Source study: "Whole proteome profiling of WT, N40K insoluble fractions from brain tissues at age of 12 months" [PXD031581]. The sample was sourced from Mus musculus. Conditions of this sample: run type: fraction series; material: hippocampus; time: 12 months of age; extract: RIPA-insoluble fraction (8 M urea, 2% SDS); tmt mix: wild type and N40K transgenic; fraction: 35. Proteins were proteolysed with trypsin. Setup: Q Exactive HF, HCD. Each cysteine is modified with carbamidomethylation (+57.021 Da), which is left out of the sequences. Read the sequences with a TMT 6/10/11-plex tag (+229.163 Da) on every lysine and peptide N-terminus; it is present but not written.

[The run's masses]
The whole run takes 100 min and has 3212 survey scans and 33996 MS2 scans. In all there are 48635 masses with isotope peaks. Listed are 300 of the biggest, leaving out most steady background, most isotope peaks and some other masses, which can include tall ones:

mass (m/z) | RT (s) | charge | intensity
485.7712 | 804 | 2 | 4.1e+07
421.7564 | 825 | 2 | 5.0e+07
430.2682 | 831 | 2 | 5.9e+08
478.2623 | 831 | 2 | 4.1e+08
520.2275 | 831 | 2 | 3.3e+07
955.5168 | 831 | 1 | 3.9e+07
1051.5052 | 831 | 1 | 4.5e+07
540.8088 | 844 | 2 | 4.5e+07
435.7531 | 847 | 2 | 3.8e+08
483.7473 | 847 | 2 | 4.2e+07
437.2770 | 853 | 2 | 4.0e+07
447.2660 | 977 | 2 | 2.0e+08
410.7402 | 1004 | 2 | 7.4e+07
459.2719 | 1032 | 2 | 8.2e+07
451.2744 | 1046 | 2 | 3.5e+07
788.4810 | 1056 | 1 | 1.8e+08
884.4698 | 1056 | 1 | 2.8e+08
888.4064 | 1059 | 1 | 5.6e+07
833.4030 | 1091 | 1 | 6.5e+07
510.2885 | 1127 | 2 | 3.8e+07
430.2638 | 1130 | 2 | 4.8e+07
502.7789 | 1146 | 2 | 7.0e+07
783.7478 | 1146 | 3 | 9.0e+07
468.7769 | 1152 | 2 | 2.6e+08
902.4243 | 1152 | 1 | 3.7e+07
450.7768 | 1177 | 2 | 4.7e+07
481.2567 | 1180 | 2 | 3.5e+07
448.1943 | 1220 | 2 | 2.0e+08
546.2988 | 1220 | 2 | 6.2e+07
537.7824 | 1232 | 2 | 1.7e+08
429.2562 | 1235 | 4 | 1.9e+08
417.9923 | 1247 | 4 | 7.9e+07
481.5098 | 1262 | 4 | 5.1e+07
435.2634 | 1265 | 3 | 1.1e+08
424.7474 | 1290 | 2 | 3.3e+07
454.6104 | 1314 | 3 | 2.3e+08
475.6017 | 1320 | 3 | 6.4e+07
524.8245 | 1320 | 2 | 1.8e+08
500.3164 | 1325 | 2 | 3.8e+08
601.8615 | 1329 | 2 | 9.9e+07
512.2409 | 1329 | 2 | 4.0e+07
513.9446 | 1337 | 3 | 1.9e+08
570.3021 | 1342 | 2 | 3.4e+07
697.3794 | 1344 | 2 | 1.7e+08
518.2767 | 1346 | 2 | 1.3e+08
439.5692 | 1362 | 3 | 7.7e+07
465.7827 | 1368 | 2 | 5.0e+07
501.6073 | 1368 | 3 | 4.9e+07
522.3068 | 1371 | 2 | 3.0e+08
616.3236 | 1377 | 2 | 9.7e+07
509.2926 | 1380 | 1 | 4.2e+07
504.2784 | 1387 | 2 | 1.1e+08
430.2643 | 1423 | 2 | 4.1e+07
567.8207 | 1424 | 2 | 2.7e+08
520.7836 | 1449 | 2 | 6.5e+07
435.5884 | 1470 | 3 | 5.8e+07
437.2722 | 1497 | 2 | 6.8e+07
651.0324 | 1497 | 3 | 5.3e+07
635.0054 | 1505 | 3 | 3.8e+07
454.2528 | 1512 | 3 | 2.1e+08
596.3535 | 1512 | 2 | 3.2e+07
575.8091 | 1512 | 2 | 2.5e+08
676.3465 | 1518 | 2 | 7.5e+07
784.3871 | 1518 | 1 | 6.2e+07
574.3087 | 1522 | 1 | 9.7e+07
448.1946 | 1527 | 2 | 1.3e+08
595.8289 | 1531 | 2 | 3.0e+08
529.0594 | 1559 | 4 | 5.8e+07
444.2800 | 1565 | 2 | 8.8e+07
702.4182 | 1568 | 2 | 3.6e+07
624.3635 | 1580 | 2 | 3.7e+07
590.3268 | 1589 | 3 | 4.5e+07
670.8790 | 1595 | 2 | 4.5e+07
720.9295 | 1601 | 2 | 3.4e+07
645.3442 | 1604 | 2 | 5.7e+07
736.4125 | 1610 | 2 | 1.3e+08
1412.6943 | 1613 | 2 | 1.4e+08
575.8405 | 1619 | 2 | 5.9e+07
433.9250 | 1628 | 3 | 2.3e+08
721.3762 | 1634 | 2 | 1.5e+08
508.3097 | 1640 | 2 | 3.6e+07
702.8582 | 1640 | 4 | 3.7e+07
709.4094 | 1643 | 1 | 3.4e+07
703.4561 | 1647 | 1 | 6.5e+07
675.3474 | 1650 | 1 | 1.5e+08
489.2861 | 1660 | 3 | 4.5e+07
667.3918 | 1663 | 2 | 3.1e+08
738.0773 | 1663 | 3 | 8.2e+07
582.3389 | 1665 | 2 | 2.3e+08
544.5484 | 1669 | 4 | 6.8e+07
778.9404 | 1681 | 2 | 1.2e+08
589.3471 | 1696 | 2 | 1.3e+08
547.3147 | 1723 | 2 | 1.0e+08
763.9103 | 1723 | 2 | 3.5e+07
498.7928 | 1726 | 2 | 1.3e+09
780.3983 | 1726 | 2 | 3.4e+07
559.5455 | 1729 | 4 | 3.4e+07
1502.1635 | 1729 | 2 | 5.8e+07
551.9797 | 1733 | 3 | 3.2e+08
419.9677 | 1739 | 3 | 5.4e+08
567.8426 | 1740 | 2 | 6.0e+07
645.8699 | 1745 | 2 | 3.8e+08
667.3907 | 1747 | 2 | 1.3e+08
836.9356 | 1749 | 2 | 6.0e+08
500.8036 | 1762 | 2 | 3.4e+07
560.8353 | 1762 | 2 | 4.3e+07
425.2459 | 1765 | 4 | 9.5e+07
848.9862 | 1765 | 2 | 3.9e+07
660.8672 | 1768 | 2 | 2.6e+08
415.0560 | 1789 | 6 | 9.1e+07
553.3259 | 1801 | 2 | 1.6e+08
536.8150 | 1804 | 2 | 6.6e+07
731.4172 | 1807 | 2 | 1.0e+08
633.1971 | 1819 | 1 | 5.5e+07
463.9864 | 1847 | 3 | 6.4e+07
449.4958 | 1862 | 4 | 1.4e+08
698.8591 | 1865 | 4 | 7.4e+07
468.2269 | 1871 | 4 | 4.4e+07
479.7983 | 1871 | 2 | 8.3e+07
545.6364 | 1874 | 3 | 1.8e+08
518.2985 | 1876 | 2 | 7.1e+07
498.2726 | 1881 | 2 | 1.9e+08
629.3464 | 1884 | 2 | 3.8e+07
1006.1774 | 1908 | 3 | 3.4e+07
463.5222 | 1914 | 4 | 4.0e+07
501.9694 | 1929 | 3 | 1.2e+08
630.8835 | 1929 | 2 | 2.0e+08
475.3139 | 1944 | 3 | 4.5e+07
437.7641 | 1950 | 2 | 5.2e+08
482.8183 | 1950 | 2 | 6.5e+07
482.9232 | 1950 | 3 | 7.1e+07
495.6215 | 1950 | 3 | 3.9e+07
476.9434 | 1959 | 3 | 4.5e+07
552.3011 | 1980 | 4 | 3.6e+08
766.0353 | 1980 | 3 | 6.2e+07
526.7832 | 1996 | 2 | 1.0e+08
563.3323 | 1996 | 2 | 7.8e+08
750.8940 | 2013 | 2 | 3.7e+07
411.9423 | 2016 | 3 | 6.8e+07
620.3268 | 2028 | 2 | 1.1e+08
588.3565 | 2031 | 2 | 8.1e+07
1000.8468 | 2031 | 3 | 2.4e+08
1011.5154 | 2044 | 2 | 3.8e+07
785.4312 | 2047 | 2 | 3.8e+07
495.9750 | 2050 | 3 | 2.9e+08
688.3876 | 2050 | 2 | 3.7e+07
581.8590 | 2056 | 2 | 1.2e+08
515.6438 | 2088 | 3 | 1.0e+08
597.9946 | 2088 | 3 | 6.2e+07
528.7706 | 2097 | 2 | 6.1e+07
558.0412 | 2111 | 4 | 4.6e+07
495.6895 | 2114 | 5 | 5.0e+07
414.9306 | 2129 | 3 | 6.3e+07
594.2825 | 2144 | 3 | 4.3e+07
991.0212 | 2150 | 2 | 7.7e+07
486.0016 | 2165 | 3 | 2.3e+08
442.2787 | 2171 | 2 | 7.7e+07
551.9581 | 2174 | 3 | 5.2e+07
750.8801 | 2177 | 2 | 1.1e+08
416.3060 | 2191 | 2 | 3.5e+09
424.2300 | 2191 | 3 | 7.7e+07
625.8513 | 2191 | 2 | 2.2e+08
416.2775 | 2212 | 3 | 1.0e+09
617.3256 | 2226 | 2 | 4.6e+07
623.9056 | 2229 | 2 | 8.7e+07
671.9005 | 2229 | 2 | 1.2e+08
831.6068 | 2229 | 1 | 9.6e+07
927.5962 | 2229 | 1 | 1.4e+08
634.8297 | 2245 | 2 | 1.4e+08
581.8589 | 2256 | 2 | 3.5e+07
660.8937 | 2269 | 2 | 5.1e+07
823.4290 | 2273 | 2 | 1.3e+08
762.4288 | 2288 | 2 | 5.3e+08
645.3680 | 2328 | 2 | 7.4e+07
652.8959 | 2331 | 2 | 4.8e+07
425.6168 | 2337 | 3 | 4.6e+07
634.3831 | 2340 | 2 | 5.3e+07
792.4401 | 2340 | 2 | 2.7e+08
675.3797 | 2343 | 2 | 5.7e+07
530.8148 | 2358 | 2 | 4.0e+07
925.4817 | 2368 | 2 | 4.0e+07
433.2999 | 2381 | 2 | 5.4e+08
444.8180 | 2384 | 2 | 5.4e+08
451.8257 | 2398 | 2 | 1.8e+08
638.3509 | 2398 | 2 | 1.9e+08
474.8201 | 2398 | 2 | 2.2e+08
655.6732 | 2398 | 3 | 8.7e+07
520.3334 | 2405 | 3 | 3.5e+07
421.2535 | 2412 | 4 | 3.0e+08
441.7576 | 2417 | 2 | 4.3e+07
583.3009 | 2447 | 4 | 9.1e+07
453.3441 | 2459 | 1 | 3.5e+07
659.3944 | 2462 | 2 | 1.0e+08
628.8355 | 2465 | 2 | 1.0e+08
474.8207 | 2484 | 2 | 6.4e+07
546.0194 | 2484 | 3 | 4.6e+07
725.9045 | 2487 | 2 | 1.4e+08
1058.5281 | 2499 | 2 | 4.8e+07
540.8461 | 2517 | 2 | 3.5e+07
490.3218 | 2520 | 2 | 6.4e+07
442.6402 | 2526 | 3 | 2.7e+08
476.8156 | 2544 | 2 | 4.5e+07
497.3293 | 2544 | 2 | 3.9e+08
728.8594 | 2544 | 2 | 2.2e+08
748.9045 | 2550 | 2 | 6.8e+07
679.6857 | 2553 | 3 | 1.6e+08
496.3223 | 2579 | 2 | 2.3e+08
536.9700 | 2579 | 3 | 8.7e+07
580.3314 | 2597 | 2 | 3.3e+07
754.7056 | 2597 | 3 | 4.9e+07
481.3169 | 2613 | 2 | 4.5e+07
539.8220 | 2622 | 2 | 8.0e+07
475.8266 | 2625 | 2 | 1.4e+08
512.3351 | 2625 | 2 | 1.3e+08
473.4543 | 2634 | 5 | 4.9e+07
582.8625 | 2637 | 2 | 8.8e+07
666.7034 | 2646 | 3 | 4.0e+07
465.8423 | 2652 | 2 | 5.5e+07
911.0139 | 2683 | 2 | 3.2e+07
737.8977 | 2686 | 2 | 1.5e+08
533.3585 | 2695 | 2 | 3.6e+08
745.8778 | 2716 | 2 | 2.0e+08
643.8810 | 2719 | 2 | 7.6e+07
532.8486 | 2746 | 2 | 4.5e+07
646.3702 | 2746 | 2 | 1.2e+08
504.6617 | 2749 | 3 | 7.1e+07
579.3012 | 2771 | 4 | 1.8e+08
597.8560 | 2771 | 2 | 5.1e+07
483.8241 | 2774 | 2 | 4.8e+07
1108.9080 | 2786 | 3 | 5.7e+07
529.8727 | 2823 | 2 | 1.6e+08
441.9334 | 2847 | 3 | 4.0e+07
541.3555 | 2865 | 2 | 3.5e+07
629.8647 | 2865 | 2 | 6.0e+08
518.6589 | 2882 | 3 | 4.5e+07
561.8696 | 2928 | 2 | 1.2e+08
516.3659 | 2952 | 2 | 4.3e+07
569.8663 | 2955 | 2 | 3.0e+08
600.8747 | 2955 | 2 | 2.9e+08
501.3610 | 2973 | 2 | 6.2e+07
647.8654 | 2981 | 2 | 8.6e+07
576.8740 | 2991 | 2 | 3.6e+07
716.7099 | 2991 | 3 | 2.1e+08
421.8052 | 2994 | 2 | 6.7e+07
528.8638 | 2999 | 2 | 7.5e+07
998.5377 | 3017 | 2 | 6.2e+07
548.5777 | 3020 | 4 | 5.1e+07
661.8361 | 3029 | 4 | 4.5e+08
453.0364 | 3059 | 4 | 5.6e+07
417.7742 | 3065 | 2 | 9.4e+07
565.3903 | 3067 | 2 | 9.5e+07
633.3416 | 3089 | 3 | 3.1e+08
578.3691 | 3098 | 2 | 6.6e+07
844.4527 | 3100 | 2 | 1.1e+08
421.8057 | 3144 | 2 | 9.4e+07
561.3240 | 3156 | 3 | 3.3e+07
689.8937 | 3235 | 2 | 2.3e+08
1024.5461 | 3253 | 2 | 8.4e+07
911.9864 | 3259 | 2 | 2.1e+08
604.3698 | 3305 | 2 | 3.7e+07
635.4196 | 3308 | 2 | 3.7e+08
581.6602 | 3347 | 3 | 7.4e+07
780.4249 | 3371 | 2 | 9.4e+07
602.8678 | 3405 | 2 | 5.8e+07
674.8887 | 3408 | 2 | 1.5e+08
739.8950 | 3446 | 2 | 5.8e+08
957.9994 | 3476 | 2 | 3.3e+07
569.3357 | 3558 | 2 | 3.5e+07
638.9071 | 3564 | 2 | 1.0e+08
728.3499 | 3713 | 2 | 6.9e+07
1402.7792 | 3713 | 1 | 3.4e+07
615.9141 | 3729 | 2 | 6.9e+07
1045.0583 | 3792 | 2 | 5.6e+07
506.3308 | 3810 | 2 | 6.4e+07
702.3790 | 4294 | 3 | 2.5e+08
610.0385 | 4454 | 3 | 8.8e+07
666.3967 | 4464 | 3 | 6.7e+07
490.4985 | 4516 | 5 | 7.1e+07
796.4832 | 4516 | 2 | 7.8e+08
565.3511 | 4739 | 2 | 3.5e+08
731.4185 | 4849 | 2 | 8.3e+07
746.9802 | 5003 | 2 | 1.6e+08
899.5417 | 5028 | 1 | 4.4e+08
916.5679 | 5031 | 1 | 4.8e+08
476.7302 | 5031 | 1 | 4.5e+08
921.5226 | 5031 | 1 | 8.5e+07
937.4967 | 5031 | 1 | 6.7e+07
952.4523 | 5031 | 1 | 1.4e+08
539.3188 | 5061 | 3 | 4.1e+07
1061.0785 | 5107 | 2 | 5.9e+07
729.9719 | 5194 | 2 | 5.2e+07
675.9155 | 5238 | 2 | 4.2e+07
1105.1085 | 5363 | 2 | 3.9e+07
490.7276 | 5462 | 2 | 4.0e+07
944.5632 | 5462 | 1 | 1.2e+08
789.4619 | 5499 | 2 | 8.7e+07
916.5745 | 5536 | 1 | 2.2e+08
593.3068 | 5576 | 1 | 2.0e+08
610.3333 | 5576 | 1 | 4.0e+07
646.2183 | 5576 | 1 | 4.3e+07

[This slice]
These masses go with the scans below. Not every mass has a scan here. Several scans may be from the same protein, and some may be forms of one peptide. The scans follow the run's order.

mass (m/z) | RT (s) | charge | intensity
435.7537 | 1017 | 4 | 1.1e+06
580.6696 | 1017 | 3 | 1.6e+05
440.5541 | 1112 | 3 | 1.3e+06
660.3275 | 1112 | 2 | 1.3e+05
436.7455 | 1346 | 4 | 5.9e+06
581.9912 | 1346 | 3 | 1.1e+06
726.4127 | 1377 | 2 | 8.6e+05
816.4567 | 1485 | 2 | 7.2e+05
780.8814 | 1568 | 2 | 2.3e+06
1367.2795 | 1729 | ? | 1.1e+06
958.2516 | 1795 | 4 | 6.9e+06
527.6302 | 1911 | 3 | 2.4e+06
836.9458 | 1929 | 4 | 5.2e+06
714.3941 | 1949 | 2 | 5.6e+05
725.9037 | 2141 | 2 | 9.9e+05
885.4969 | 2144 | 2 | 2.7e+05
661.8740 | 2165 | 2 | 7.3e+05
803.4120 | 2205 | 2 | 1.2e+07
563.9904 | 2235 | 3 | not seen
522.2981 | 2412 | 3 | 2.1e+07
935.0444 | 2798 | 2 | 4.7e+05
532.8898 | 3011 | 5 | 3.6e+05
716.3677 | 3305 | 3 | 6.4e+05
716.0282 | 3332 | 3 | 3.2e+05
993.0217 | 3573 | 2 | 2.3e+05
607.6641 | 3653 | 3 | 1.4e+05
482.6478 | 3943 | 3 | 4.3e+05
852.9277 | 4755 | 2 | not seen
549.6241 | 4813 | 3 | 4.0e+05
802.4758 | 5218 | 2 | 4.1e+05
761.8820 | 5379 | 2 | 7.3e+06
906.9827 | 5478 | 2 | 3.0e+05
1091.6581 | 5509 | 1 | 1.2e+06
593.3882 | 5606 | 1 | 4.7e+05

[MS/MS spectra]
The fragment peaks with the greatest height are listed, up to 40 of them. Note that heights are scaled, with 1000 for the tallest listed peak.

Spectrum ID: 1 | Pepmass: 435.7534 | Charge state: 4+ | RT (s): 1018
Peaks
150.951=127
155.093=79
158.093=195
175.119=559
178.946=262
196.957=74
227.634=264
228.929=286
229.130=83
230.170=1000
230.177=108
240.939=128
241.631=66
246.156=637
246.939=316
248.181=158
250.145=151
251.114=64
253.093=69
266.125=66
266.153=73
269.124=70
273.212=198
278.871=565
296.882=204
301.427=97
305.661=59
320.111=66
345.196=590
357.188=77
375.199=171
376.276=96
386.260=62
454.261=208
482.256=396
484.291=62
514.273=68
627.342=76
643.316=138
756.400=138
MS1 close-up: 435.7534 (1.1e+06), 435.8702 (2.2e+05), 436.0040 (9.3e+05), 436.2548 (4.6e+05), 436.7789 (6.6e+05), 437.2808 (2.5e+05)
Peak identities: y1 +R (175.119), y2 +A (246.156), y3 +E (375.199), y4++ +R (266.153), b1 +D (345.196), b2 +H (482.256), b2++ (241.631), b3++ +Q (305.661), b4++ +K (484.291), y1-NH3 (158.093), y2-NH3 (229.130), y3-H2O (357.188), y4-NH3 (514.273), y5-NH3 (643.316), y6-NH3 (756.400), a2 (454.261), HQ internal (266.125), cleaved tag (230.170)
Plausible peptides:
1) DHQKLEREAR 99%
Protein: Calcium/calmodulin-dependent protein kinase type II subunit alpha (Camk2a, P11798) (or a close relative)

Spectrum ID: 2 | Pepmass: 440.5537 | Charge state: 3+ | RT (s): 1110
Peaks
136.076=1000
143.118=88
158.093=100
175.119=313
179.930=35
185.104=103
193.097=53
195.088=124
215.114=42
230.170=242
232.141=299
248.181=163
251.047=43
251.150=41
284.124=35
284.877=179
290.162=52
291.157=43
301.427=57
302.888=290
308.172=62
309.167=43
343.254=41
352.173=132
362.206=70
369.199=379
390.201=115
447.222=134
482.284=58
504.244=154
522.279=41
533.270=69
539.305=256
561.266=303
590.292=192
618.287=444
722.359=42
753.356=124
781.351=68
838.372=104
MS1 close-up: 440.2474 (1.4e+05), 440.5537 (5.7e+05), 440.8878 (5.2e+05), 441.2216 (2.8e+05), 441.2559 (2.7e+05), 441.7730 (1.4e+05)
Peak identities: y1 +R (175.119), y2 +G (232.141), y3 +H (369.199), y3++ (185.104), y4 +I (482.284), y5 +G (539.305), b1 +C (390.201), b2 +G (447.222), b3 +G (504.244), b4 +G (561.266), b5 +G (618.287), b6 +Y (781.351), b7 +G (838.372), y1-NH3 (158.093), y2-NH3 (215.114), y3-NH3 (352.173), y5-NH3 (522.279), a1 (362.206), a4 (533.270), a5 (590.292), a6 (753.356), HG internal (195.088), IH internal (251.150), GIH internal (308.172), immonium Y (136.076), cleaved tag (230.170)
Plausible peptides:
1) CGGGGYGIHGR 99%

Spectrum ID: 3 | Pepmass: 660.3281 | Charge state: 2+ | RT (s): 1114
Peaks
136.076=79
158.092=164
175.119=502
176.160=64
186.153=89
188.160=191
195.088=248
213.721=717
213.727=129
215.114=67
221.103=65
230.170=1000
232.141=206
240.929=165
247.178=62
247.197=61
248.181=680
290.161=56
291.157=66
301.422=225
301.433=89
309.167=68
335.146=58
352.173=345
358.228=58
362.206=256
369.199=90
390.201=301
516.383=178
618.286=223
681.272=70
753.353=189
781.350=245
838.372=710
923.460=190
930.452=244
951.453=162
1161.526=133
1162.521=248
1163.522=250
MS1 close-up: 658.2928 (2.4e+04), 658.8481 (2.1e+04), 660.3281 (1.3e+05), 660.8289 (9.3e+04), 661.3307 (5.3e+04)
The same neutral mass as scan 2, at another charge and at about the same time. The peaks in common include that scan's b1, b5, b6, b7, y1, y2 and y3.
Peak identities: y1 +R (175.119), y2 +G (232.141), y3 +H (369.199), y10 (930.452), b1 +C (390.201), b5 (618.286), b6 +Y (781.350), b7 +G (838.372), b8 +I (951.453), y1-NH3 (158.092), y2-NH3 (215.114), y3-NH3 (352.173), a1 (362.206), a6 (753.353), a8 (923.460), HG internal (195.088), immonium Y (136.076), cleaved tag (230.170)
Plausible peptides:
1) CGGGGYGIHGR 99%

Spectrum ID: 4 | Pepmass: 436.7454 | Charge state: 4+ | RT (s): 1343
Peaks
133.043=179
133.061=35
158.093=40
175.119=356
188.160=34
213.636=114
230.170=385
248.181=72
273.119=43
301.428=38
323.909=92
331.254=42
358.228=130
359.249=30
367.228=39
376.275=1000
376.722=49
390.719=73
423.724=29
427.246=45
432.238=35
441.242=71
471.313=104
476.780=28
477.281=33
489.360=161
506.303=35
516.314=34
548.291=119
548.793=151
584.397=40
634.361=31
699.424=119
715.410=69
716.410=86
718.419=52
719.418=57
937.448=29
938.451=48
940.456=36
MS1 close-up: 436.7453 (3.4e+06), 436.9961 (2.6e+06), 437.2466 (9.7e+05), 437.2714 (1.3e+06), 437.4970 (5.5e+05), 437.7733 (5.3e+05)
Peak identities: y1 +K (376.275), y2 +L (489.360), b1 +H (367.228), b4++ +RQE (390.719), b5++ +T (441.242), b7++ +VD (548.291), y1-NH3 (359.249), b2-NH3 (506.303), b3-NH3 (634.361), immonium C(cam) (133.043), cleaved tag (230.170), b7++ iso1 (548.793)
Plausible peptides:
1) HRQETVDCLK 99%
Protein: Calcium/calmodulin-dependent protein kinase type II subunit alpha (Camk2a, P11798) (or a close relative)

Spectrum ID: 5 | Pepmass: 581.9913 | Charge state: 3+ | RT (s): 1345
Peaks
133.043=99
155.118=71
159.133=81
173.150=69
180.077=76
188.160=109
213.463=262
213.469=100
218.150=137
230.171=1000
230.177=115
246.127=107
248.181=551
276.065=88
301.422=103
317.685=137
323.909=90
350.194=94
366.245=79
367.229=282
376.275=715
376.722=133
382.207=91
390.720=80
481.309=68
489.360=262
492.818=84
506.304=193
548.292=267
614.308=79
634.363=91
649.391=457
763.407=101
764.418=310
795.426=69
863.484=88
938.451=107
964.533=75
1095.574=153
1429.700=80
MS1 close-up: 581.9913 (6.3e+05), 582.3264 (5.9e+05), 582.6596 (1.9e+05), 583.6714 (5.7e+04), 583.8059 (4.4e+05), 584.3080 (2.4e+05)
Same neutral mass as scan 4, at another charge and at about the same time. Shared peaks include that scan's b1, b4++, b7++, y1 and y2.
Peak identities: y1 +K (376.275), y2 +L (489.360), y3 +C (649.391), y4 +D (764.418), y5 +V (863.484), y6 +T (964.533), b1 +H (367.229), b4++ +RQE (390.720), b7 +TVD (1095.574), b7++ (548.292), b2-NH3 (506.304), b3-NH3 (634.363), b3-NH3++ (317.685), b4-NH3 (763.407), b4-NH3++ (382.207), DC internal (276.065), immonium C(cam) (133.043), cleaved tag (230.171)
Plausible peptides:
1) HRQETVDCLK 99%
Protein: Calcium/calmodulin-dependent protein kinase type II subunit alpha (Camk2a, P11798) (or a close relative)

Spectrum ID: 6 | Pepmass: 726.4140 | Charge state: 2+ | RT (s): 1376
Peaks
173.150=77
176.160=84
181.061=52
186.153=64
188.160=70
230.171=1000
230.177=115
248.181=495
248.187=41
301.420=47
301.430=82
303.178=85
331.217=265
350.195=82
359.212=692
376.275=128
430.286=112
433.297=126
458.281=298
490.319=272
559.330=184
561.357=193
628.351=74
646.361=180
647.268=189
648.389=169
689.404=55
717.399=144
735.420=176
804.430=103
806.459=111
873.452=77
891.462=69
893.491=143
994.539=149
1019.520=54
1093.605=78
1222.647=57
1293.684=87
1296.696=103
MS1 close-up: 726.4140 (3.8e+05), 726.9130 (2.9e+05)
Peak identities: y1 +K (376.275), y2 +G (433.297), y3 +G (490.319), y4 +A (561.357), y5 +S (648.389), y6 +S (735.420), y7 +A (806.459), y8 +S (893.491), y9 +T (994.539), y10 +V (1093.605), b1 +E (359.212), b2 +V (458.281), b3 +T (559.330), b4 +S (646.361), b5 +A (717.399), b6 +S (804.430), b7 +S (891.462), b9 +AG (1019.520), b4-H2O (628.351), b7-H2O (873.452), a1 (331.217), a2 (430.286), a5 (689.404), cleaved tag (230.171)
Plausible peptides:
1) EVTSASSAGGK 99%
Protein: DNA polymerase delta subunit 3 (Pold3, Q9EQ28)

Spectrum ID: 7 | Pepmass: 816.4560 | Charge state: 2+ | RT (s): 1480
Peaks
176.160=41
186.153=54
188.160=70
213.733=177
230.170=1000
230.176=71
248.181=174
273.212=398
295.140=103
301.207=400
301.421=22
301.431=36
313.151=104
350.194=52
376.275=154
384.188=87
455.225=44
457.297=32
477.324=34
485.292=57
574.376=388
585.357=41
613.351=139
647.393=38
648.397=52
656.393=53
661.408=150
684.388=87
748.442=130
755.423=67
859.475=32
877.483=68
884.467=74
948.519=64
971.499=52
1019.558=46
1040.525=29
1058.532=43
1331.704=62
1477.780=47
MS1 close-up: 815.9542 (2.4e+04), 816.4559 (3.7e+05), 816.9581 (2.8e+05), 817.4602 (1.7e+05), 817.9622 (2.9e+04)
Peak identities: y1 +K (376.275), y2 +T (477.324), y3 +P (574.376), y4 +S (661.408), y5 +S (748.442), y6 +E (877.483), y7 +A (948.519), y8 +A (1019.558), y11 +PSQ (1331.704), b1 +A (301.207), b3 +PS (485.292), b4 +Q (613.351), b5 +A (684.388), b6 +A (755.423), b7 +E (884.467), b8 +S (971.499), b9 +S (1058.532), y6-H2O (859.475), b9-H2O (1040.525), a1 (273.212), a3 (457.297), a4 (585.357), a5 (656.393), PSQ-H2O internal (295.140), PSQ internal (313.151), PSQA internal (384.188), PSQAA internal (455.225), cleaved tag (230.170)
Plausible peptides:
1) APSQAAESSPTK 99%
Protein: RalBP1-associated Eps domain-containing protein 2 (Reps2, Q80XA6)

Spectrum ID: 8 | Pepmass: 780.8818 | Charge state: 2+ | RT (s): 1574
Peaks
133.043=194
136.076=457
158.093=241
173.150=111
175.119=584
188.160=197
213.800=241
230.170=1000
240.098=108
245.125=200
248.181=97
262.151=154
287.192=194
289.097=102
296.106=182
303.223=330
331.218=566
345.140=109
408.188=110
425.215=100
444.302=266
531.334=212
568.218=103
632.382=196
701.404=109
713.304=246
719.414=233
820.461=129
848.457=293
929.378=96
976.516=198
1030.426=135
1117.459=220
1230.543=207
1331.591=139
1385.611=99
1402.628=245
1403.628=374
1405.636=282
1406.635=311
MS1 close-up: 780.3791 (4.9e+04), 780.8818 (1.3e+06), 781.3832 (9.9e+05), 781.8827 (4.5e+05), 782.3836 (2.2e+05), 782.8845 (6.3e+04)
Peak identities: y1 +R (175.119), y2 +S (262.151), y3 +Y (425.215), y5 +QC (713.304), y7 +SE (929.378), y8 +T (1030.426), y9 +S (1117.459), y10 +L (1230.543), b1 +T (331.218), b2 +L (444.302), b3 +S (531.334), b4 +T (632.382), b5 +S (719.414), b6 +E (848.457), b7 +Q (976.516), y1-NH3 (158.093), y2-NH3 (245.125), y3-NH3 (408.188), y4-NH3 (568.218), b5-H2O (701.404), a1 (303.223), a6 (820.461), QC internal (289.097), SEQ internal (345.140), immonium C(cam) (133.043), immonium Y (136.076), cleaved tag (230.170)
Plausible peptides:
1) TLSTSEQCYSR 99%
Protein: Protein Shroom2 (Shroom2, A2ALU4)

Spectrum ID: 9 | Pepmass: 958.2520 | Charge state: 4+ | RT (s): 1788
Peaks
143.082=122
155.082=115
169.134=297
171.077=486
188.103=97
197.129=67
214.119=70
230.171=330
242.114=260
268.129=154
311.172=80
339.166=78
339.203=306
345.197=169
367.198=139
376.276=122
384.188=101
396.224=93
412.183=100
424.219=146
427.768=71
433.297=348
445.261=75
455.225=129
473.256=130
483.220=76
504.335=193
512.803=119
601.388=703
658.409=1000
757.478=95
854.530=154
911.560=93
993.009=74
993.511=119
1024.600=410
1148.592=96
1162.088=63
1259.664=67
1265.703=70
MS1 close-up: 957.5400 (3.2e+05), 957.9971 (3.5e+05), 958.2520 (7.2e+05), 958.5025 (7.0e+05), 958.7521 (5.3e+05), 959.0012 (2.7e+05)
Peak identities: y1 +K (376.276), y2 +Q (504.335), y4 +PG (658.409), b1 +D (345.197), GSP internal (242.114), P[Oxidation]GP internal (268.129), GPVG internal (311.172), P[Oxidation]GPA internal (339.166), EPGQ internal (412.183), cleaved tag (230.171)
Plausible peptides:
1) DGVQGPVGLP[Oxidation]GPAGPAGSPGEDGDKGEIGEPGQK 15%
2) DGVQGPVGLPGPAGPAGSP[Oxidation]GEDGDKGEIGEPGQK 15%
3) anything else 70%
Localization is not certain.
Protein: Collagen alpha-1(XI) chain (Col11a1, Q61245), if the peptide is right

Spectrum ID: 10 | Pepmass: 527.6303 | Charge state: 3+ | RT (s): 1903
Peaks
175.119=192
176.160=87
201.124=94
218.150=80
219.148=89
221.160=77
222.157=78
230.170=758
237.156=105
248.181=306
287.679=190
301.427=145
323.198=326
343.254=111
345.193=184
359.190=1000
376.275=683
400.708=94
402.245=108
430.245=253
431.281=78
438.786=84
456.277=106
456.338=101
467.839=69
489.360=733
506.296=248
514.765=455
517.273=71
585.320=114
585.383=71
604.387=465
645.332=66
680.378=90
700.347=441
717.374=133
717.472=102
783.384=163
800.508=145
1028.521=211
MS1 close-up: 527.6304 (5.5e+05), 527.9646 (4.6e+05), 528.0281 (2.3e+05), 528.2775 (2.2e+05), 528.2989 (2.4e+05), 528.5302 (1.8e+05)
Peak identities: y1 +K (376.275), y2 +I (489.360), y3 +D (604.387), y4 +I (717.472), b2++ +SR (237.156), b4 +ED (717.374), b4++ (359.190), y5-CH4SO (800.508), b2-NH3 (456.277), b3-NH3 (585.320), b4-NH3 (700.347), b7-CH4SO (1028.521), parent-CH4SO+++ (506.296), cleaved tag (230.170)
Plausible peptides:
1) SREDM[Oxidation]IDIK 99%
Protein: Ras-related protein Rab-6A (Rab6a, P35279)

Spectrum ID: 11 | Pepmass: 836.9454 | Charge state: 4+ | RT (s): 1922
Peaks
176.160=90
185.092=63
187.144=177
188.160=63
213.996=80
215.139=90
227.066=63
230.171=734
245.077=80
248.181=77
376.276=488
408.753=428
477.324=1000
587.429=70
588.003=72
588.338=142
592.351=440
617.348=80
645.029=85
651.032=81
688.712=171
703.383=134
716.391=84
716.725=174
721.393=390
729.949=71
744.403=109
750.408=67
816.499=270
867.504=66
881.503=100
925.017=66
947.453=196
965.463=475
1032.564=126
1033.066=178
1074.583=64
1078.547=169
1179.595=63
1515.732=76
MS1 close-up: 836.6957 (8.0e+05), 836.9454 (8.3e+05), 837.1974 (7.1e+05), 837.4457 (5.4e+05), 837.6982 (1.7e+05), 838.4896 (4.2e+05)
Peak identities: y1 +K (376.276), y2 +T (477.324), y3 +D (592.351), y4 +E (721.393), y6 +ED (965.463), y7 +I (1078.547), y8 +T (1179.595), b1 +K (587.429), b3 +ND (816.499), b3++ (408.753), b7++ (729.949), b10++ +SSE (881.503), b10+++ (588.003), b11++ +S (925.017), b13++ +TN (1032.564), b13+++ (688.712), y4-H2O (703.383), y6-H2O (947.453), b14-NH3++ (1074.583), TI-CO internal (187.144), TI internal (215.139), ED-H2O internal (227.066), ED internal (245.077), cleaved tag (230.171), b10+++ iso1 (588.338), b13++ iso1 (1033.066)
Plausible peptides:
1) KNDGVKESSESTNTTIEDEDTK with an M+1 precursor 98%
Protein: Calcium/calmodulin-dependent protein kinase type II subunit alpha (Camk2a, P11798)

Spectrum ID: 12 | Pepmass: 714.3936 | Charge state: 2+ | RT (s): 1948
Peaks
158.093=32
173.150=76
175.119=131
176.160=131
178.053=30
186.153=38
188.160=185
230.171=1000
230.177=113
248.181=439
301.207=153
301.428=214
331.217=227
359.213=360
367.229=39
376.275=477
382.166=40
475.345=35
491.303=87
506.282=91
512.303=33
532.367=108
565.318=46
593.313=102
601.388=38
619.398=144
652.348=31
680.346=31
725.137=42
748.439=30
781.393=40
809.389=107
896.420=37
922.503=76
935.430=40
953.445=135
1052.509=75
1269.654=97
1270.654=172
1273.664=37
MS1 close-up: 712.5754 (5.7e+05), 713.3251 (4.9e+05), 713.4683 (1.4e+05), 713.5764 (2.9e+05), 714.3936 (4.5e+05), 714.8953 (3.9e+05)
Peak identities: y1 +K (376.275), y2 +V (475.345), y3 +G (532.367), y4 +S (619.398), y5 +E (748.439), y7 +SS (922.503), b1 +E (359.213), b2 +F (506.282), b3 +S (593.313), b4 +S (680.346), b5 +E (809.389), b6 +S (896.420), b7 +G (953.445), b8 +V (1052.509), y4-H2O (601.388), b7-H2O (935.430), a1 (331.217), a3 (565.318), a4 (652.348), a5 (781.393), cleaved tag (230.171)
Plausible peptides:
1) EFSSESGVK 99%
Protein: Zinc finger protein 512B (Zfp512b, B7ZCR6)

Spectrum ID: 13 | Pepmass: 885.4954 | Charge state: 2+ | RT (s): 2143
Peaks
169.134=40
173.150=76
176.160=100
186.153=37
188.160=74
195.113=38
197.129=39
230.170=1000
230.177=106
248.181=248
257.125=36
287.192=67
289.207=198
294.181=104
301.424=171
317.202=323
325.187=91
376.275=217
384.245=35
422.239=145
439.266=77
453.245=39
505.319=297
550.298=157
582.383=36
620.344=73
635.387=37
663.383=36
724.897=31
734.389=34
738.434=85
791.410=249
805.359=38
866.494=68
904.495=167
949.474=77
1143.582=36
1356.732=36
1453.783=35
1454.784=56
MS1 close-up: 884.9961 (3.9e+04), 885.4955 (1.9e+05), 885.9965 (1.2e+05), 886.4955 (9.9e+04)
Peak identities: y1 +K (376.275), y2 +E (505.319), y3 +D (620.344), y4 +N (734.389), y5 +G (791.410), y6 +I (904.495), y10 (1356.732), y11 +P (1453.783), b1 +S (317.202), b5 (738.434), b6 +Q (866.494), y8-NH3 (1143.582), a1 (289.207), PPV internal (294.181), PVQ internal (325.187), PPVQ internal (422.239), PVQQ internal (453.245), PPVQQ internal (550.298), PPVQQI internal (663.383), cleaved tag (230.170), y11 iso1 (1454.784)
Plausible peptides:
1) SPPVQQIGNDEK 99%
Protein: PDZ domain-containing protein 4 (Pdzd4, Q9QY39)

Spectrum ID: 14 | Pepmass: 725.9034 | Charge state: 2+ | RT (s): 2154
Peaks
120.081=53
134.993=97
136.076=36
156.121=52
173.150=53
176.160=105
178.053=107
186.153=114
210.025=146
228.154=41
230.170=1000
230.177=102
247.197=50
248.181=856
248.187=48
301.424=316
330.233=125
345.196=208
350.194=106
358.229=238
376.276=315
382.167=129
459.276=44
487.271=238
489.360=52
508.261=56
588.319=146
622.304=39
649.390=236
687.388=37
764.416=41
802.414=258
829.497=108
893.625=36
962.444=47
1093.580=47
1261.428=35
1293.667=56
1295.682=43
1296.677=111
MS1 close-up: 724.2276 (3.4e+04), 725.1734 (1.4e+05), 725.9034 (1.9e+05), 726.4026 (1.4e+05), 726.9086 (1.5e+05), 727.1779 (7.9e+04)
Relative to scan 5, this peptide measures about 293.16 Da lighter. The peaks in common include that scan's y1, y2, y3 and y4. Moved by the same mass: scan 5's b7 to 802.414 (b5 here).
Peak identities: y1 +K (376.276), y2 +L (489.360), y3 +C (649.390), y4 +D (764.416), y7 +ETV (1093.580), b1 +Q (358.229), b2 +E (487.271), b3 +T (588.319), b4 +V (687.388), b5 +D (802.414), b6 +C (962.444), a1 (330.233), a2 (459.276), cleaved tag (230.170)
Plausible peptides:
1) QETVDCLK 99%
Protein: Calcium/calmodulin-dependent protein kinase type II subunit alpha (Camk2a, P11798) (or a close relative)

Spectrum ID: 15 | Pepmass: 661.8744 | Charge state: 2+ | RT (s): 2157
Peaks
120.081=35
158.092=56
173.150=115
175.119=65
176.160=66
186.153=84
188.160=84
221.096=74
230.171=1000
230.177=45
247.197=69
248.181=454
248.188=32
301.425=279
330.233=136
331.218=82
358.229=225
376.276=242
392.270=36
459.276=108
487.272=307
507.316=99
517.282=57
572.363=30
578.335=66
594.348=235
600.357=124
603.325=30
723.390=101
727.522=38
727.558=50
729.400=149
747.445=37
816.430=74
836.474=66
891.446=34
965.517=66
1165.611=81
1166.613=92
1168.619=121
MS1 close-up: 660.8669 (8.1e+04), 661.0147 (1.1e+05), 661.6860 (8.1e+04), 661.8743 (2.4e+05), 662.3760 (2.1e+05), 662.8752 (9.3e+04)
Peak identities: y1 +K (376.276), y2 +M (507.316), y3 +S (594.348), y4 +E (723.390), y5 +I (836.474), y6 +E (965.517), b1 +Q (358.229), b2 +E (487.272), b3 +I (600.357), b4 +E (729.400), b5 +S (816.430), a1 (330.233), a2 (459.276), a3 (572.363), cleaved tag (230.171)
Plausible peptides:
1) QEIESMK 60%
2) QELESMK 40%
Leucine and isoleucine cannot be told apart here.
Protein: Centrosome-associated protein 350 (Cep350, E9Q309) (or a close relative)

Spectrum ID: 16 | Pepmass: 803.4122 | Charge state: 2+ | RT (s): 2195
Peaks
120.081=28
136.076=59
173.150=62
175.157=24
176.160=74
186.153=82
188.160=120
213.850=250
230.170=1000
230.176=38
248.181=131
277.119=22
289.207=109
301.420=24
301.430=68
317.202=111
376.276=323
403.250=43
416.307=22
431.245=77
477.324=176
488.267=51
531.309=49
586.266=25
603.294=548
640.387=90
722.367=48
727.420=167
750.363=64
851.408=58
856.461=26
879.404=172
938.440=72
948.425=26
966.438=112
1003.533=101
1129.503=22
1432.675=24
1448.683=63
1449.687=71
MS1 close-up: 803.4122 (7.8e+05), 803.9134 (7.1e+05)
Peak identities: y1 +K (376.276), y2 +T (477.324), y3 +Y (640.387), y4 +S (727.420), y5 +E (856.461), y6 +F (1003.533), b1 +S (317.202), b2 +N (431.245), b3 +G (488.267), b4 +D (603.294), b5 +F (750.363), b6 +E (879.404), b7 +S (966.438), b8 +Y (1129.503), b4-NH3 (586.266), b7-H2O (948.425), a1 (289.207), a2 (403.250), a5 (722.367), a6 (851.408), a7 (938.440), FE internal (277.119), immonium F (120.081), immonium Y (136.076), cleaved tag (230.170)
Plausible peptides:
1) SNGDFESYTK 99%
Protein: Calcium/calmodulin-dependent protein kinase type II subunit alpha (Camk2a, P11798)

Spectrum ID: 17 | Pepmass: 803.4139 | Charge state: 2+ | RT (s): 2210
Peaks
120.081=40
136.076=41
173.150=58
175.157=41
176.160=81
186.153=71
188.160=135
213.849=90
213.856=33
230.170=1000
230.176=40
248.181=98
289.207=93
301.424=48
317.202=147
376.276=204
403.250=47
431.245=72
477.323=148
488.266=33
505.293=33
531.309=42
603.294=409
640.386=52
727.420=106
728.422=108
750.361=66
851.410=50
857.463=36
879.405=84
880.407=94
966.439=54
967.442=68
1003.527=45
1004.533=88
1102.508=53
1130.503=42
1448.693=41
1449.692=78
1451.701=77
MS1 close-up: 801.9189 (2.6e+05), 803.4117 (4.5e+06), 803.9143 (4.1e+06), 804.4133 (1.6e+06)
The same precursor as scan 16 and at about the same time. Shared peaks include scan 16's b5, b6, b7, y1, y2, y3, y4 and y6.
Peak identities: y1 +K (376.276), y2 +T (477.323), y3 +Y (640.386), y4 +S (727.420), y6 +FE (1003.527), b1 +S (317.202), b2 +N (431.245), b3 +G (488.266), b4 +D (603.294), b5 +F (750.361), b6 +E (879.405), b7 +S (966.439), a1 (289.207), a2 (403.250), a6 (851.410), immonium F (120.081), immonium Y (136.076), cleaved tag (230.170), b6 iso1 (880.407)
Plausible peptides:
1) SNGDFESYTK 99%
Protein: Calcium/calmodulin-dependent protein kinase type II subunit alpha (Camk2a, P11798)

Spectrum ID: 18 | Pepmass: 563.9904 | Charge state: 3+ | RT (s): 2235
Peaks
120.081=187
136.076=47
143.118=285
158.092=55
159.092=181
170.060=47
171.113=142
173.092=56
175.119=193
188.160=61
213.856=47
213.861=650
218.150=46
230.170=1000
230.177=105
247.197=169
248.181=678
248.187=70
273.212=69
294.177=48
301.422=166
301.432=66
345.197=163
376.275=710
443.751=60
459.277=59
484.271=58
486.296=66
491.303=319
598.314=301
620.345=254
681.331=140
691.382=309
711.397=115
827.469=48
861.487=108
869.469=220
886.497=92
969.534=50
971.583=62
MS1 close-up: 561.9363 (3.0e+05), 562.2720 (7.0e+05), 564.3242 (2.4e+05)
Peak identities: y1 +K (376.275), y2 +D (491.303), y3 +E (620.345), y4 +A (691.382), y6 +GL (861.487), b1 +D (345.197), b6 (886.497), b6++ (443.751), b2-NH3 (484.271), b3-NH3 (598.314), b4-NH3 (711.397), b6-NH3 (869.469), cleaved tag (230.170)
Plausible peptides:
1) DRNLTGLAEDK 99%
Protein: E3 ubiquitin-protein ligase makorin-2 (Mkrn2, Q9ERV1)

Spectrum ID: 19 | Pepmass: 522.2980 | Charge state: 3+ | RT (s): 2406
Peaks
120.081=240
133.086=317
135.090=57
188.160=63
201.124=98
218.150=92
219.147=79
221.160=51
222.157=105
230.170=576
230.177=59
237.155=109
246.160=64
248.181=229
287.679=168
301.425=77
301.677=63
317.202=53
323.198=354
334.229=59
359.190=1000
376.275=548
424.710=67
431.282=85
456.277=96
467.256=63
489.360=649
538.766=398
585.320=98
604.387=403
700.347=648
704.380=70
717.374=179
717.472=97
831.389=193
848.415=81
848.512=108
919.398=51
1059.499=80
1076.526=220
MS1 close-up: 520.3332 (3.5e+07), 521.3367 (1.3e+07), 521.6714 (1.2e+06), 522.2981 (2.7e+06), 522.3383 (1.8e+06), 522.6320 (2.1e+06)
Against scan 10, the neutral mass is about 16.00 Da lighter. Recurring here: that scan's b2++, b4, b4++, y1, y2, y3 and y4.
Peak identities: y1 +K (376.275), y2 +I (489.360), y3 +D (604.387), y4 +I (717.472), y5 +M (848.512), b1 +S (317.202), b2++ +R (237.155), b3++ +E (301.677), b4 +D (717.374), b4++ (359.190), b5 +M (848.415), b5++ (424.710), b7 +ID (1076.526), b7++ (538.766), b2-NH3 (456.277), b3-NH3 (585.320), b4-NH3 (700.347), b5-NH3 (831.389), b7-NH3 (1059.499), cleaved tag (230.170)
Plausible peptides:
1) SREDMIDIK 99%
Protein: Ras-related protein Rab-6A (Rab6a, P35279)

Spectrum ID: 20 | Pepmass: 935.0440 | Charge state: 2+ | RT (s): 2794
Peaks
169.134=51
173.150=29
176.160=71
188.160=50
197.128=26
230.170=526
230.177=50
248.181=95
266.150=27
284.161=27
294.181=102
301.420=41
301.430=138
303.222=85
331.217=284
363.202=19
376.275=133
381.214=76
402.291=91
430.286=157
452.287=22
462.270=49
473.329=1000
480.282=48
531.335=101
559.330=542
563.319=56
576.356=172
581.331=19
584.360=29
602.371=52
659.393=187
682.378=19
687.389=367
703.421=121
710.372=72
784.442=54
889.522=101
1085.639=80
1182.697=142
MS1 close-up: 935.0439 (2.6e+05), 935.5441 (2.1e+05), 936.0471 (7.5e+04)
Peak identities: y1 +K (376.275), y2 +P (473.329), y3 +E (602.371), y4 +T (703.421), y6 +SV (889.522), y8 +PV (1085.639), y9 +P (1182.697), b1 +T (331.217), b2 +V (430.286), b3 +E (559.330), b4 +Q (687.389), b5 +P (784.442), y3-H2O (584.360), a1 (303.222), a2 (402.291), a3 (531.335), a4 (659.393), PV-CO internal (169.134), PV internal (197.128), PVS-H2O internal (266.150), PVS internal (284.161), PPV internal (294.181), PPVS internal (381.214), PPVSV internal (480.282), PPVSVT internal (581.331), cleaved tag (230.170)
Plausible peptides:
1) TVEQPPVSVTEPK 99%
Protein: DNA polymerase delta subunit 3 (Pold3, Q9EQ28)

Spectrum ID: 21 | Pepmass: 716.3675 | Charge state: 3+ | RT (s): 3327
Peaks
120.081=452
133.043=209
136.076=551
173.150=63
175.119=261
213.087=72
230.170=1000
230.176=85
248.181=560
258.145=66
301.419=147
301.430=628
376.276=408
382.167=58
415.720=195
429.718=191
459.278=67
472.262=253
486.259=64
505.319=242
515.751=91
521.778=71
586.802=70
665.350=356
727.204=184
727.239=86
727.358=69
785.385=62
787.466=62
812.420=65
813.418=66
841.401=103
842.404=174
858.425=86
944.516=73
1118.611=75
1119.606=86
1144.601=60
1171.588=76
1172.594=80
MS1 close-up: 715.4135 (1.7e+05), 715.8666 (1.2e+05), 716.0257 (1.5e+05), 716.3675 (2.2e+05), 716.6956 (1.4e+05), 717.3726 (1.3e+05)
Peak identities: y1 +K (376.276), y2 +E (505.319), y3 +C (665.350), y4 +F (812.420), b5 (858.425), b5++ (429.718), b6++ +I (486.259), b7++ +A (521.778), b8 +E (1171.588), b4-NH3 (727.358), b5-NH3 (841.401), immonium F (120.081), immonium C(cam) (133.043), immonium Y (136.076), cleaved tag (230.170), y4 iso1 (813.418), b5-NH3 iso1 (842.404), b8 iso1 (1172.594)
Plausible peptides:
1) DRENNIAEYFCEK with an M+1 precursor 90%
Protein: Centrosome-associated protein 350 (Cep350, E9Q309)

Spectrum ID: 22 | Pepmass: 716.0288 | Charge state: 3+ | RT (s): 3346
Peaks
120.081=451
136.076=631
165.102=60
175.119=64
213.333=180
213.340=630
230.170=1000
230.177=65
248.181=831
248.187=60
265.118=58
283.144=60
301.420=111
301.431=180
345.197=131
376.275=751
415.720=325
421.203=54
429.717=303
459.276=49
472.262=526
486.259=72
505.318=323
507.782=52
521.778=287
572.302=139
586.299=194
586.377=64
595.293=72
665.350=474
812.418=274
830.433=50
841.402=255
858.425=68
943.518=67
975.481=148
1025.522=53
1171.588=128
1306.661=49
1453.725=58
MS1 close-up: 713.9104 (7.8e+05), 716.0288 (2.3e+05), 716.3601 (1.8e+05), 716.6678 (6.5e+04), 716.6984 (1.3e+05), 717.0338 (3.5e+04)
Peak identities: y1 +K (376.275), y2 +E (505.318), y3 +C (665.350), y4 +F (812.418), y5 +Y (975.481), b1 +D (345.197), b5 (858.425), b5++ (429.717), b6++ +I (486.259), b7++ +A (521.778), b8 +E (1171.588), b8++ (586.299), b5-NH3 (841.402), b5-NH3++ (421.203), b7-NH3 (1025.522), a5 (830.433), immonium F (120.081), immonium Y (136.076), cleaved tag (230.170)
Plausible peptides:
1) DRENNIAEYFCEK 99%
Protein: Centrosome-associated protein 350 (Cep350, E9Q309)

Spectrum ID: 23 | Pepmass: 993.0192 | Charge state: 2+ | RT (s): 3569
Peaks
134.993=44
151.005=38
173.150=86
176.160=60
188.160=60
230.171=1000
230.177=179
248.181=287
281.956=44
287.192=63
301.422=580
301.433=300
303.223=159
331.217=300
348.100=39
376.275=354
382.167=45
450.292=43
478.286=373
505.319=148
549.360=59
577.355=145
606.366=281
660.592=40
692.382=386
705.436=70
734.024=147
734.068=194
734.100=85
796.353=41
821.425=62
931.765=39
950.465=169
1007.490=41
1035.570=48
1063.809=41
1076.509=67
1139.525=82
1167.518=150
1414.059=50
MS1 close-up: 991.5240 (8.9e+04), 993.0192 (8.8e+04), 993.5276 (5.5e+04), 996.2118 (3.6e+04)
Peak identities: y1 +K (376.275), y2 +E (505.319), y3 +T (606.366), y4 +V (705.436), y7 +GCI (1035.570), b1 +T (331.217), b2 +F (478.286), b3 +V (577.355), b4 +D (692.382), b5 +E (821.425), b6 +E (950.465), b7 +G (1007.490), b8 +C (1167.518), a1 (303.223), a2 (450.292), a3 (549.360), a8 (1139.525), cleaved tag (230.171)
Plausible peptides:
1) TFVDEEGCIVTEK 99%
Protein: DNA polymerase delta subunit 3 (Pold3, Q9EQ28)

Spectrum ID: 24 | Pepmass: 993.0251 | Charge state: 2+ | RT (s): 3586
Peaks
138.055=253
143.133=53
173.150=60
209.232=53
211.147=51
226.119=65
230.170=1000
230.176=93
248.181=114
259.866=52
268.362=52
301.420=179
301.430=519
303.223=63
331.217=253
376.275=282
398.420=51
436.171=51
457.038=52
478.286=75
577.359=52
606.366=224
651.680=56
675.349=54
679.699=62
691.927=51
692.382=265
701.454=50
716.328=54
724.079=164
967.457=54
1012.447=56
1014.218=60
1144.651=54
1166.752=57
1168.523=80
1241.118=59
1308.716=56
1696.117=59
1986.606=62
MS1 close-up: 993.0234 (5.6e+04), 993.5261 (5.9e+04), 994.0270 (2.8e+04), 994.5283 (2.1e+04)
The same precursor as scan 23 and at about the same time. The peaks in common include that scan's b1, b2, b3, b4, y1 and y3.
Peak identities: y1 +K (376.275), y3 +TE (606.366), b1 +T (331.217), b2 +F (478.286), b3 +V (577.359), b4 +D (692.382), a1 (303.223), cleaved tag (230.170)
Plausible peptides:
1) TFVDEEGCIVTEK 99%
Protein: DNA polymerase delta subunit 3 (Pold3, Q9EQ28)

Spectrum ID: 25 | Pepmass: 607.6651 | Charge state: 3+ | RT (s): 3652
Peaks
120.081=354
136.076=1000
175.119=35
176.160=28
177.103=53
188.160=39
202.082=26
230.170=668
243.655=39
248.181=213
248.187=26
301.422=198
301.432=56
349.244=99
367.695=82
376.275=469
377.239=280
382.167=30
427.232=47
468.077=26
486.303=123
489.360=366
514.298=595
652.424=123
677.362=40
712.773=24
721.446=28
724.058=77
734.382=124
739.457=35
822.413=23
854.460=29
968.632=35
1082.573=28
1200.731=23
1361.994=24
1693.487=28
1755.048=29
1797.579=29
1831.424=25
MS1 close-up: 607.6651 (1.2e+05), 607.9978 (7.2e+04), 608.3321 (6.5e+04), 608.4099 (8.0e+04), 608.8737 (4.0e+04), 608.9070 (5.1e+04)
Peak identities: y1 +K (376.275), y2 +L (489.360), y3 +Y (652.424), y4 +S (739.457), b1 +F (377.239), b2 +H (514.298), b3 +Y (677.362), b4 +G (734.382), b4++ (367.695), y4-H2O (721.446), a1 (349.244), a2 (486.303), NS internal (202.082), immonium F (120.081), immonium Y (136.076), cleaved tag (230.170)
Plausible peptides:
1) FHYGFNSSYLK 99%
Protein: Epoxide hydrolase 1 (Ephx1, Q9D379)

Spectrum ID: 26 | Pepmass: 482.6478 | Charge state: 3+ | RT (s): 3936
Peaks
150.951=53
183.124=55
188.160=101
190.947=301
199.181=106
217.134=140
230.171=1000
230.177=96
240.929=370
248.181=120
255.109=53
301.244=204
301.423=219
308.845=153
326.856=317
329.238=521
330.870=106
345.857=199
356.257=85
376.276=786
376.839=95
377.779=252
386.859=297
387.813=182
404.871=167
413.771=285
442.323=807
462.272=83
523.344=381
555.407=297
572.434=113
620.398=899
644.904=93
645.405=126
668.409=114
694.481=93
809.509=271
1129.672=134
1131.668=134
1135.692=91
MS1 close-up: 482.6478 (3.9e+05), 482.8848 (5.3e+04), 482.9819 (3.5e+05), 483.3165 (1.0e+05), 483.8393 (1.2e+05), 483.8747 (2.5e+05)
Peak identities: y1 +K (376.276), y2 +F (523.344), y3 +P (620.398), b1 +V (329.238), b2 +L (442.323), b3 +I (555.407), b4++ +R (356.257), b5++ +D (413.771), b4-NH3 (694.481), b5-NH3 (809.509), a1 (301.244), cleaved tag (230.171)
Plausible peptides:
1) VLIRDPFK 99%
Protein: Arsenite methyltransferase (As3mt, Q91WU5)

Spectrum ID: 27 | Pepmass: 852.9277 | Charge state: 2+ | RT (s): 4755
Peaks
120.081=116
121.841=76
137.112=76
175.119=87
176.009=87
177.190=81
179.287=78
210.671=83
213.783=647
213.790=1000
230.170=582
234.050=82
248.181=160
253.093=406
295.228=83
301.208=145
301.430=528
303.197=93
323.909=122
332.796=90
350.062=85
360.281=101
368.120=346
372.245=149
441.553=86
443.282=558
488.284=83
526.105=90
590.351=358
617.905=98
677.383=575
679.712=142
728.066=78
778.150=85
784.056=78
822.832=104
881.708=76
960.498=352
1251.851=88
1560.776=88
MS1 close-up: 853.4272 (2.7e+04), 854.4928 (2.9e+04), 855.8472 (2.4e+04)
Peak identities: b1 +A (301.208), b2 +A (372.245), b3 +A (443.282), b4 +F (590.351), b5 +S (677.383), b8 +PAD (960.498), DHD internal (368.120), immonium F (120.081), cleaved tag (230.170)
Plausible peptides:
1) AAAFSPADHDDFVI 90%
Protein: SH3 domain-binding protein 4 (Sh3bp4, Q921I6)

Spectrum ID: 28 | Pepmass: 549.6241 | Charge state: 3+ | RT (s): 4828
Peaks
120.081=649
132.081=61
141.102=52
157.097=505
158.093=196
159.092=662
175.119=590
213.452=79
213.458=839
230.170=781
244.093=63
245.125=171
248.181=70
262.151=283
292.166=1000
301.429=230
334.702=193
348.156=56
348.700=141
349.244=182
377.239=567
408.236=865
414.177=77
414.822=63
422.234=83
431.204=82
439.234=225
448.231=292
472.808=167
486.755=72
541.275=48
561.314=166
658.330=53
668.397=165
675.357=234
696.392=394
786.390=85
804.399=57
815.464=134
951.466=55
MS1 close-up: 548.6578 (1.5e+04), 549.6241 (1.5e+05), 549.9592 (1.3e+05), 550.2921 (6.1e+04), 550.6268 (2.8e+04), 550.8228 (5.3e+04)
Peak identities: y1 +R (175.119), y2 +S (262.151), y3 +W (448.231), y4 +L (561.314), y5 +N (675.357), y6 +E (804.399), y7 +F (951.466), b3 +RFY (696.392), b3++ (348.700), b4++ +F (422.234), b5++ +E (486.755), y1-NH3 (158.093), y2-NH3 (245.125), y3-NH3 (431.204), y5-NH3 (658.330), y6-H2O (786.390), a3 (668.397), EN internal (244.093), immonium F (120.081), immonium W (159.092), cleaved tag (230.170)
Plausible peptides:
1) RFYFENLWSR 99%
Protein: Calcium/calmodulin-dependent protein kinase type II subunit alpha (Camk2a, P11798)

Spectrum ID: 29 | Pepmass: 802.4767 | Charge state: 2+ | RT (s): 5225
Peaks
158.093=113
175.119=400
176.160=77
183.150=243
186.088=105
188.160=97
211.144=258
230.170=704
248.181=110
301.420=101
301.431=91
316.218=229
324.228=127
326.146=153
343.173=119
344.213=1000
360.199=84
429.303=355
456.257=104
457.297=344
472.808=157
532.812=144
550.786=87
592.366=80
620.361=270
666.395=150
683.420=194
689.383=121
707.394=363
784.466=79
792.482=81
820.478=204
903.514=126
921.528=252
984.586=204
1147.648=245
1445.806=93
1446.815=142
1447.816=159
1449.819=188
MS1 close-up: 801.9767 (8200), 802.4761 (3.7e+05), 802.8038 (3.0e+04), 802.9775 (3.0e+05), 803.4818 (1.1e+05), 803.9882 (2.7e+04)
Peak identities: y1 +R (175.119), y3 +GQ (360.199), y6 +PLL (683.420), y7 +T (784.466), y9 +SL (984.586), y10 +Y (1147.648), b1 +N (344.213), b2 +I (457.297), b3 +Y (620.361), b4 +S (707.394), b5 +L (820.478), b6 +T (921.528), y1-NH3 (158.093), y3-NH3 (343.173), y4-NH3 (456.257), y6-NH3 (666.395), b4-H2O (689.383), b6-H2O (903.514), a1 (316.218), a2 (429.303), a3 (592.366), a5 (792.482), PL-CO internal (183.150), GQ internal (186.088), PL internal (211.144), PLL internal (324.228), cleaved tag (230.170)
Plausible peptides:
1) NIYSLTPLLGQR 99%
Protein: Epoxide hydrolase 1 (Ephx1, Q9D379)

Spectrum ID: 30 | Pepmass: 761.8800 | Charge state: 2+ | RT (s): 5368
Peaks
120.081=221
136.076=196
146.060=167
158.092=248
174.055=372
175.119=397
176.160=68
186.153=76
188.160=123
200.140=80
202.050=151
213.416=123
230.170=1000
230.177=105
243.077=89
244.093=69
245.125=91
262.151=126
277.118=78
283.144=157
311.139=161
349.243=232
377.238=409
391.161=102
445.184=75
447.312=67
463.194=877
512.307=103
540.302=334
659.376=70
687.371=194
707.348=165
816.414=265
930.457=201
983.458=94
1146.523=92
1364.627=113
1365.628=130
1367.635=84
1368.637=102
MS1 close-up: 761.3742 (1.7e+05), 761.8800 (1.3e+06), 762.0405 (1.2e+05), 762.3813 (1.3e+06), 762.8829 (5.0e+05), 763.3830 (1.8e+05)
Peak identities: y1 +R (175.119), y2 +S (262.151), y5 +NLW[Dioxidation] (707.348), y7 +FE (983.458), y8 +Y (1146.523), b1 +F (377.238), b2 +Y (540.302), b3 +F (687.371), b4 +E (816.414), b5 +N (930.457), y1-NH3 (158.092), y2-NH3 (245.125), y3-NH3 (463.194), a1 (349.243), a2 (512.307), a3 (659.376), EN internal (244.093), FE internal (277.118), YF-CO internal (283.144), YF internal (311.139), FEN internal (391.161), immonium F (120.081), immonium Y (136.076), cleaved tag (230.170)
Plausible peptides:
1) FYFENLW[Dioxidation]SR 90%
Protein: Calcium/calmodulin-dependent protein kinase type II subunit alpha (Camk2a, P11798)

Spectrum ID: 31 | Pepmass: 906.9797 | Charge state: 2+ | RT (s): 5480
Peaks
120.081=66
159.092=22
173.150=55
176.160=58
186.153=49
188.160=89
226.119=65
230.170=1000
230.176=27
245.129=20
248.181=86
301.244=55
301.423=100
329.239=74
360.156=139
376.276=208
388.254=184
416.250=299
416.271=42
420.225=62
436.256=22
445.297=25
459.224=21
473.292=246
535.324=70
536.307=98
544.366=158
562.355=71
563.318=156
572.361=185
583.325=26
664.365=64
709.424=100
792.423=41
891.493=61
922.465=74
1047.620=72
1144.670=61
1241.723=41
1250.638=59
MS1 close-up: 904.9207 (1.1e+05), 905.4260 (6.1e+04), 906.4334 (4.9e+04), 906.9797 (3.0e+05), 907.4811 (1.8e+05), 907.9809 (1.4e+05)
Peak identities: y1 +K (376.276), y2 +C (536.307), y3 +Q (664.365), y4 +Q (792.423), y5 +V (891.493), y8 +PFD (1250.638), b1 +W (416.250), b2 +F (563.318), b5 +PFD (922.465), a1 (388.254), a2 (535.324), PFD internal (360.156), PFDV internal (459.224), immonium F (120.081), immonium W (159.092), cleaved tag (230.170)
Plausible peptides:
1) WFPFDVQQCK 99%
Protein: Neuronal acetylcholine receptor subunit alpha-7 (Chrna7, P49582)
Likely also present: VSGVPPPQIFWK/2 at m/z 907.04, with b2 (416.271), b3 (473.292), y2 (562.355), b4 (572.361), y3 (709.424), y6 (1047.620), y7 (1144.670), y8 (1241.723)

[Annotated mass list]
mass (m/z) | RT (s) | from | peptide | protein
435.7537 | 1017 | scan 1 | DHQKLEREAR | Camk2a (or a close relative)
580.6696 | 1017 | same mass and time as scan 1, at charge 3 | DHQKLEREAR | Camk2a (or a close relative)
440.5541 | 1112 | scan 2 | CGGGGYGIHGR | -
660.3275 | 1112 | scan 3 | CGGGGYGIHGR | -
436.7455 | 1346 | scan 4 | HRQETVDCLK | Camk2a (or a close relative)
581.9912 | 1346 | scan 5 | HRQETVDCLK | Camk2a (or a close relative)
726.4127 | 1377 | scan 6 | EVTSASSAGGK | Pold3
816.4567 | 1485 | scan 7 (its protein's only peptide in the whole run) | APSQAAESSPTK | Reps2 (rests on one peptide)
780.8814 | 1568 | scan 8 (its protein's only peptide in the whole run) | TLSTSEQCYSR | Shroom2 (rests on one peptide)
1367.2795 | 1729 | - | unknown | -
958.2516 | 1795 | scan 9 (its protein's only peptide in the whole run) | DGVQGPVGLP[Oxidation]GPAGPAGSPGEDGDKGEIGEPGQK (only a guess) | Col11a1, if the peptide is right (rests on one peptide)
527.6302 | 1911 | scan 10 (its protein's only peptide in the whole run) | SREDM[Oxidation]IDIK | Rab6a (rests on one peptide)
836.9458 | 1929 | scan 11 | KNDGVKESSESTNTTIEDEDTK with an M+1 precursor | Camk2a
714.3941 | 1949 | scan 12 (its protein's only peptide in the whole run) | EFSSESGVK | Zfp512b (rests on one peptide)
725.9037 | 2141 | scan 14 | QETVDCLK | Camk2a (or a close relative)
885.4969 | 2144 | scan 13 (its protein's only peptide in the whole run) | SPPVQQIGNDEK | Pdzd4 (rests on one peptide)
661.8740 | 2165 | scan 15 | QEIESMK (I or L uncertain) | Cep350 (or a close relative)
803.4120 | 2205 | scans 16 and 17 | SNGDFESYTK | Camk2a
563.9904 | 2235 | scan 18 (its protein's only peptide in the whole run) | DRNLTGLAEDK | Mkrn2 (rests on one peptide)
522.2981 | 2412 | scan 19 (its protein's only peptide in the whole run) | SREDMIDIK | Rab6a (rests on one peptide)
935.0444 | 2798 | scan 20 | TVEQPPVSVTEPK | Pold3
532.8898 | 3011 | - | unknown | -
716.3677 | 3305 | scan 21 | DRENNIAEYFCEK with an M+1 precursor | Cep350
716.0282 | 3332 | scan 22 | DRENNIAEYFCEK | Cep350
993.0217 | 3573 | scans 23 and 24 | TFVDEEGCIVTEK | Pold3
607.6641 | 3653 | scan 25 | FHYGFNSSYLK | Ephx1
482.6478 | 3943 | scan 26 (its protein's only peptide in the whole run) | VLIRDPFK | As3mt (rests on one peptide)
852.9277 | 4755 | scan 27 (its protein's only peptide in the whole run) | AAAFSPADHDDFVI | Sh3bp4 (rests on one peptide)
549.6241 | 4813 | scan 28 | RFYFENLWSR | Camk2a
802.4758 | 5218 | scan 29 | NIYSLTPLLGQR | Ephx1
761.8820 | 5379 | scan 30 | FYFENLW[Dioxidation]SR | Camk2a
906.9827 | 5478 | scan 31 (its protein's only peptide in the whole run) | WFPFDVQQCK | Chrna7 (rests on one peptide)
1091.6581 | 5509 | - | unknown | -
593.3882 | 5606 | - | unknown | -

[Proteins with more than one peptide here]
- Scans 1, 4, 5, 11, 14, 16, 17, 28 and 30: 7 peptides of Calcium/calmodulin-dependent protein kinase type II subunit alpha (Camk2a, P11798). These scans cover residues 53-62, 282-291, 323-344, 362-371 and 396-405 of its 478 residues. 3 of the peptides could also come from a close relative.
- Scans 6, 20, 23 and 24: 3 peptides of DNA polymerase delta subunit 3 (Pold3, Q9EQ28). These scans cover residues 215-225, 260-272 and 387-399 of its 462 residues.
- Scans 15, 21 and 22: 2 peptides of Centrosome-associated protein 350 (Cep350, E9Q309). These scans cover residues 2250-2256 and 2589-2601 of its 3095 residues. 1 of the peptides could also come from a close relative.
- Scans 25 and 29: 2 peptides of Epoxide hydrolase 1 (Ephx1, Q9D379). These scans cover residues 81-91 and 256-267 of its 455 residues.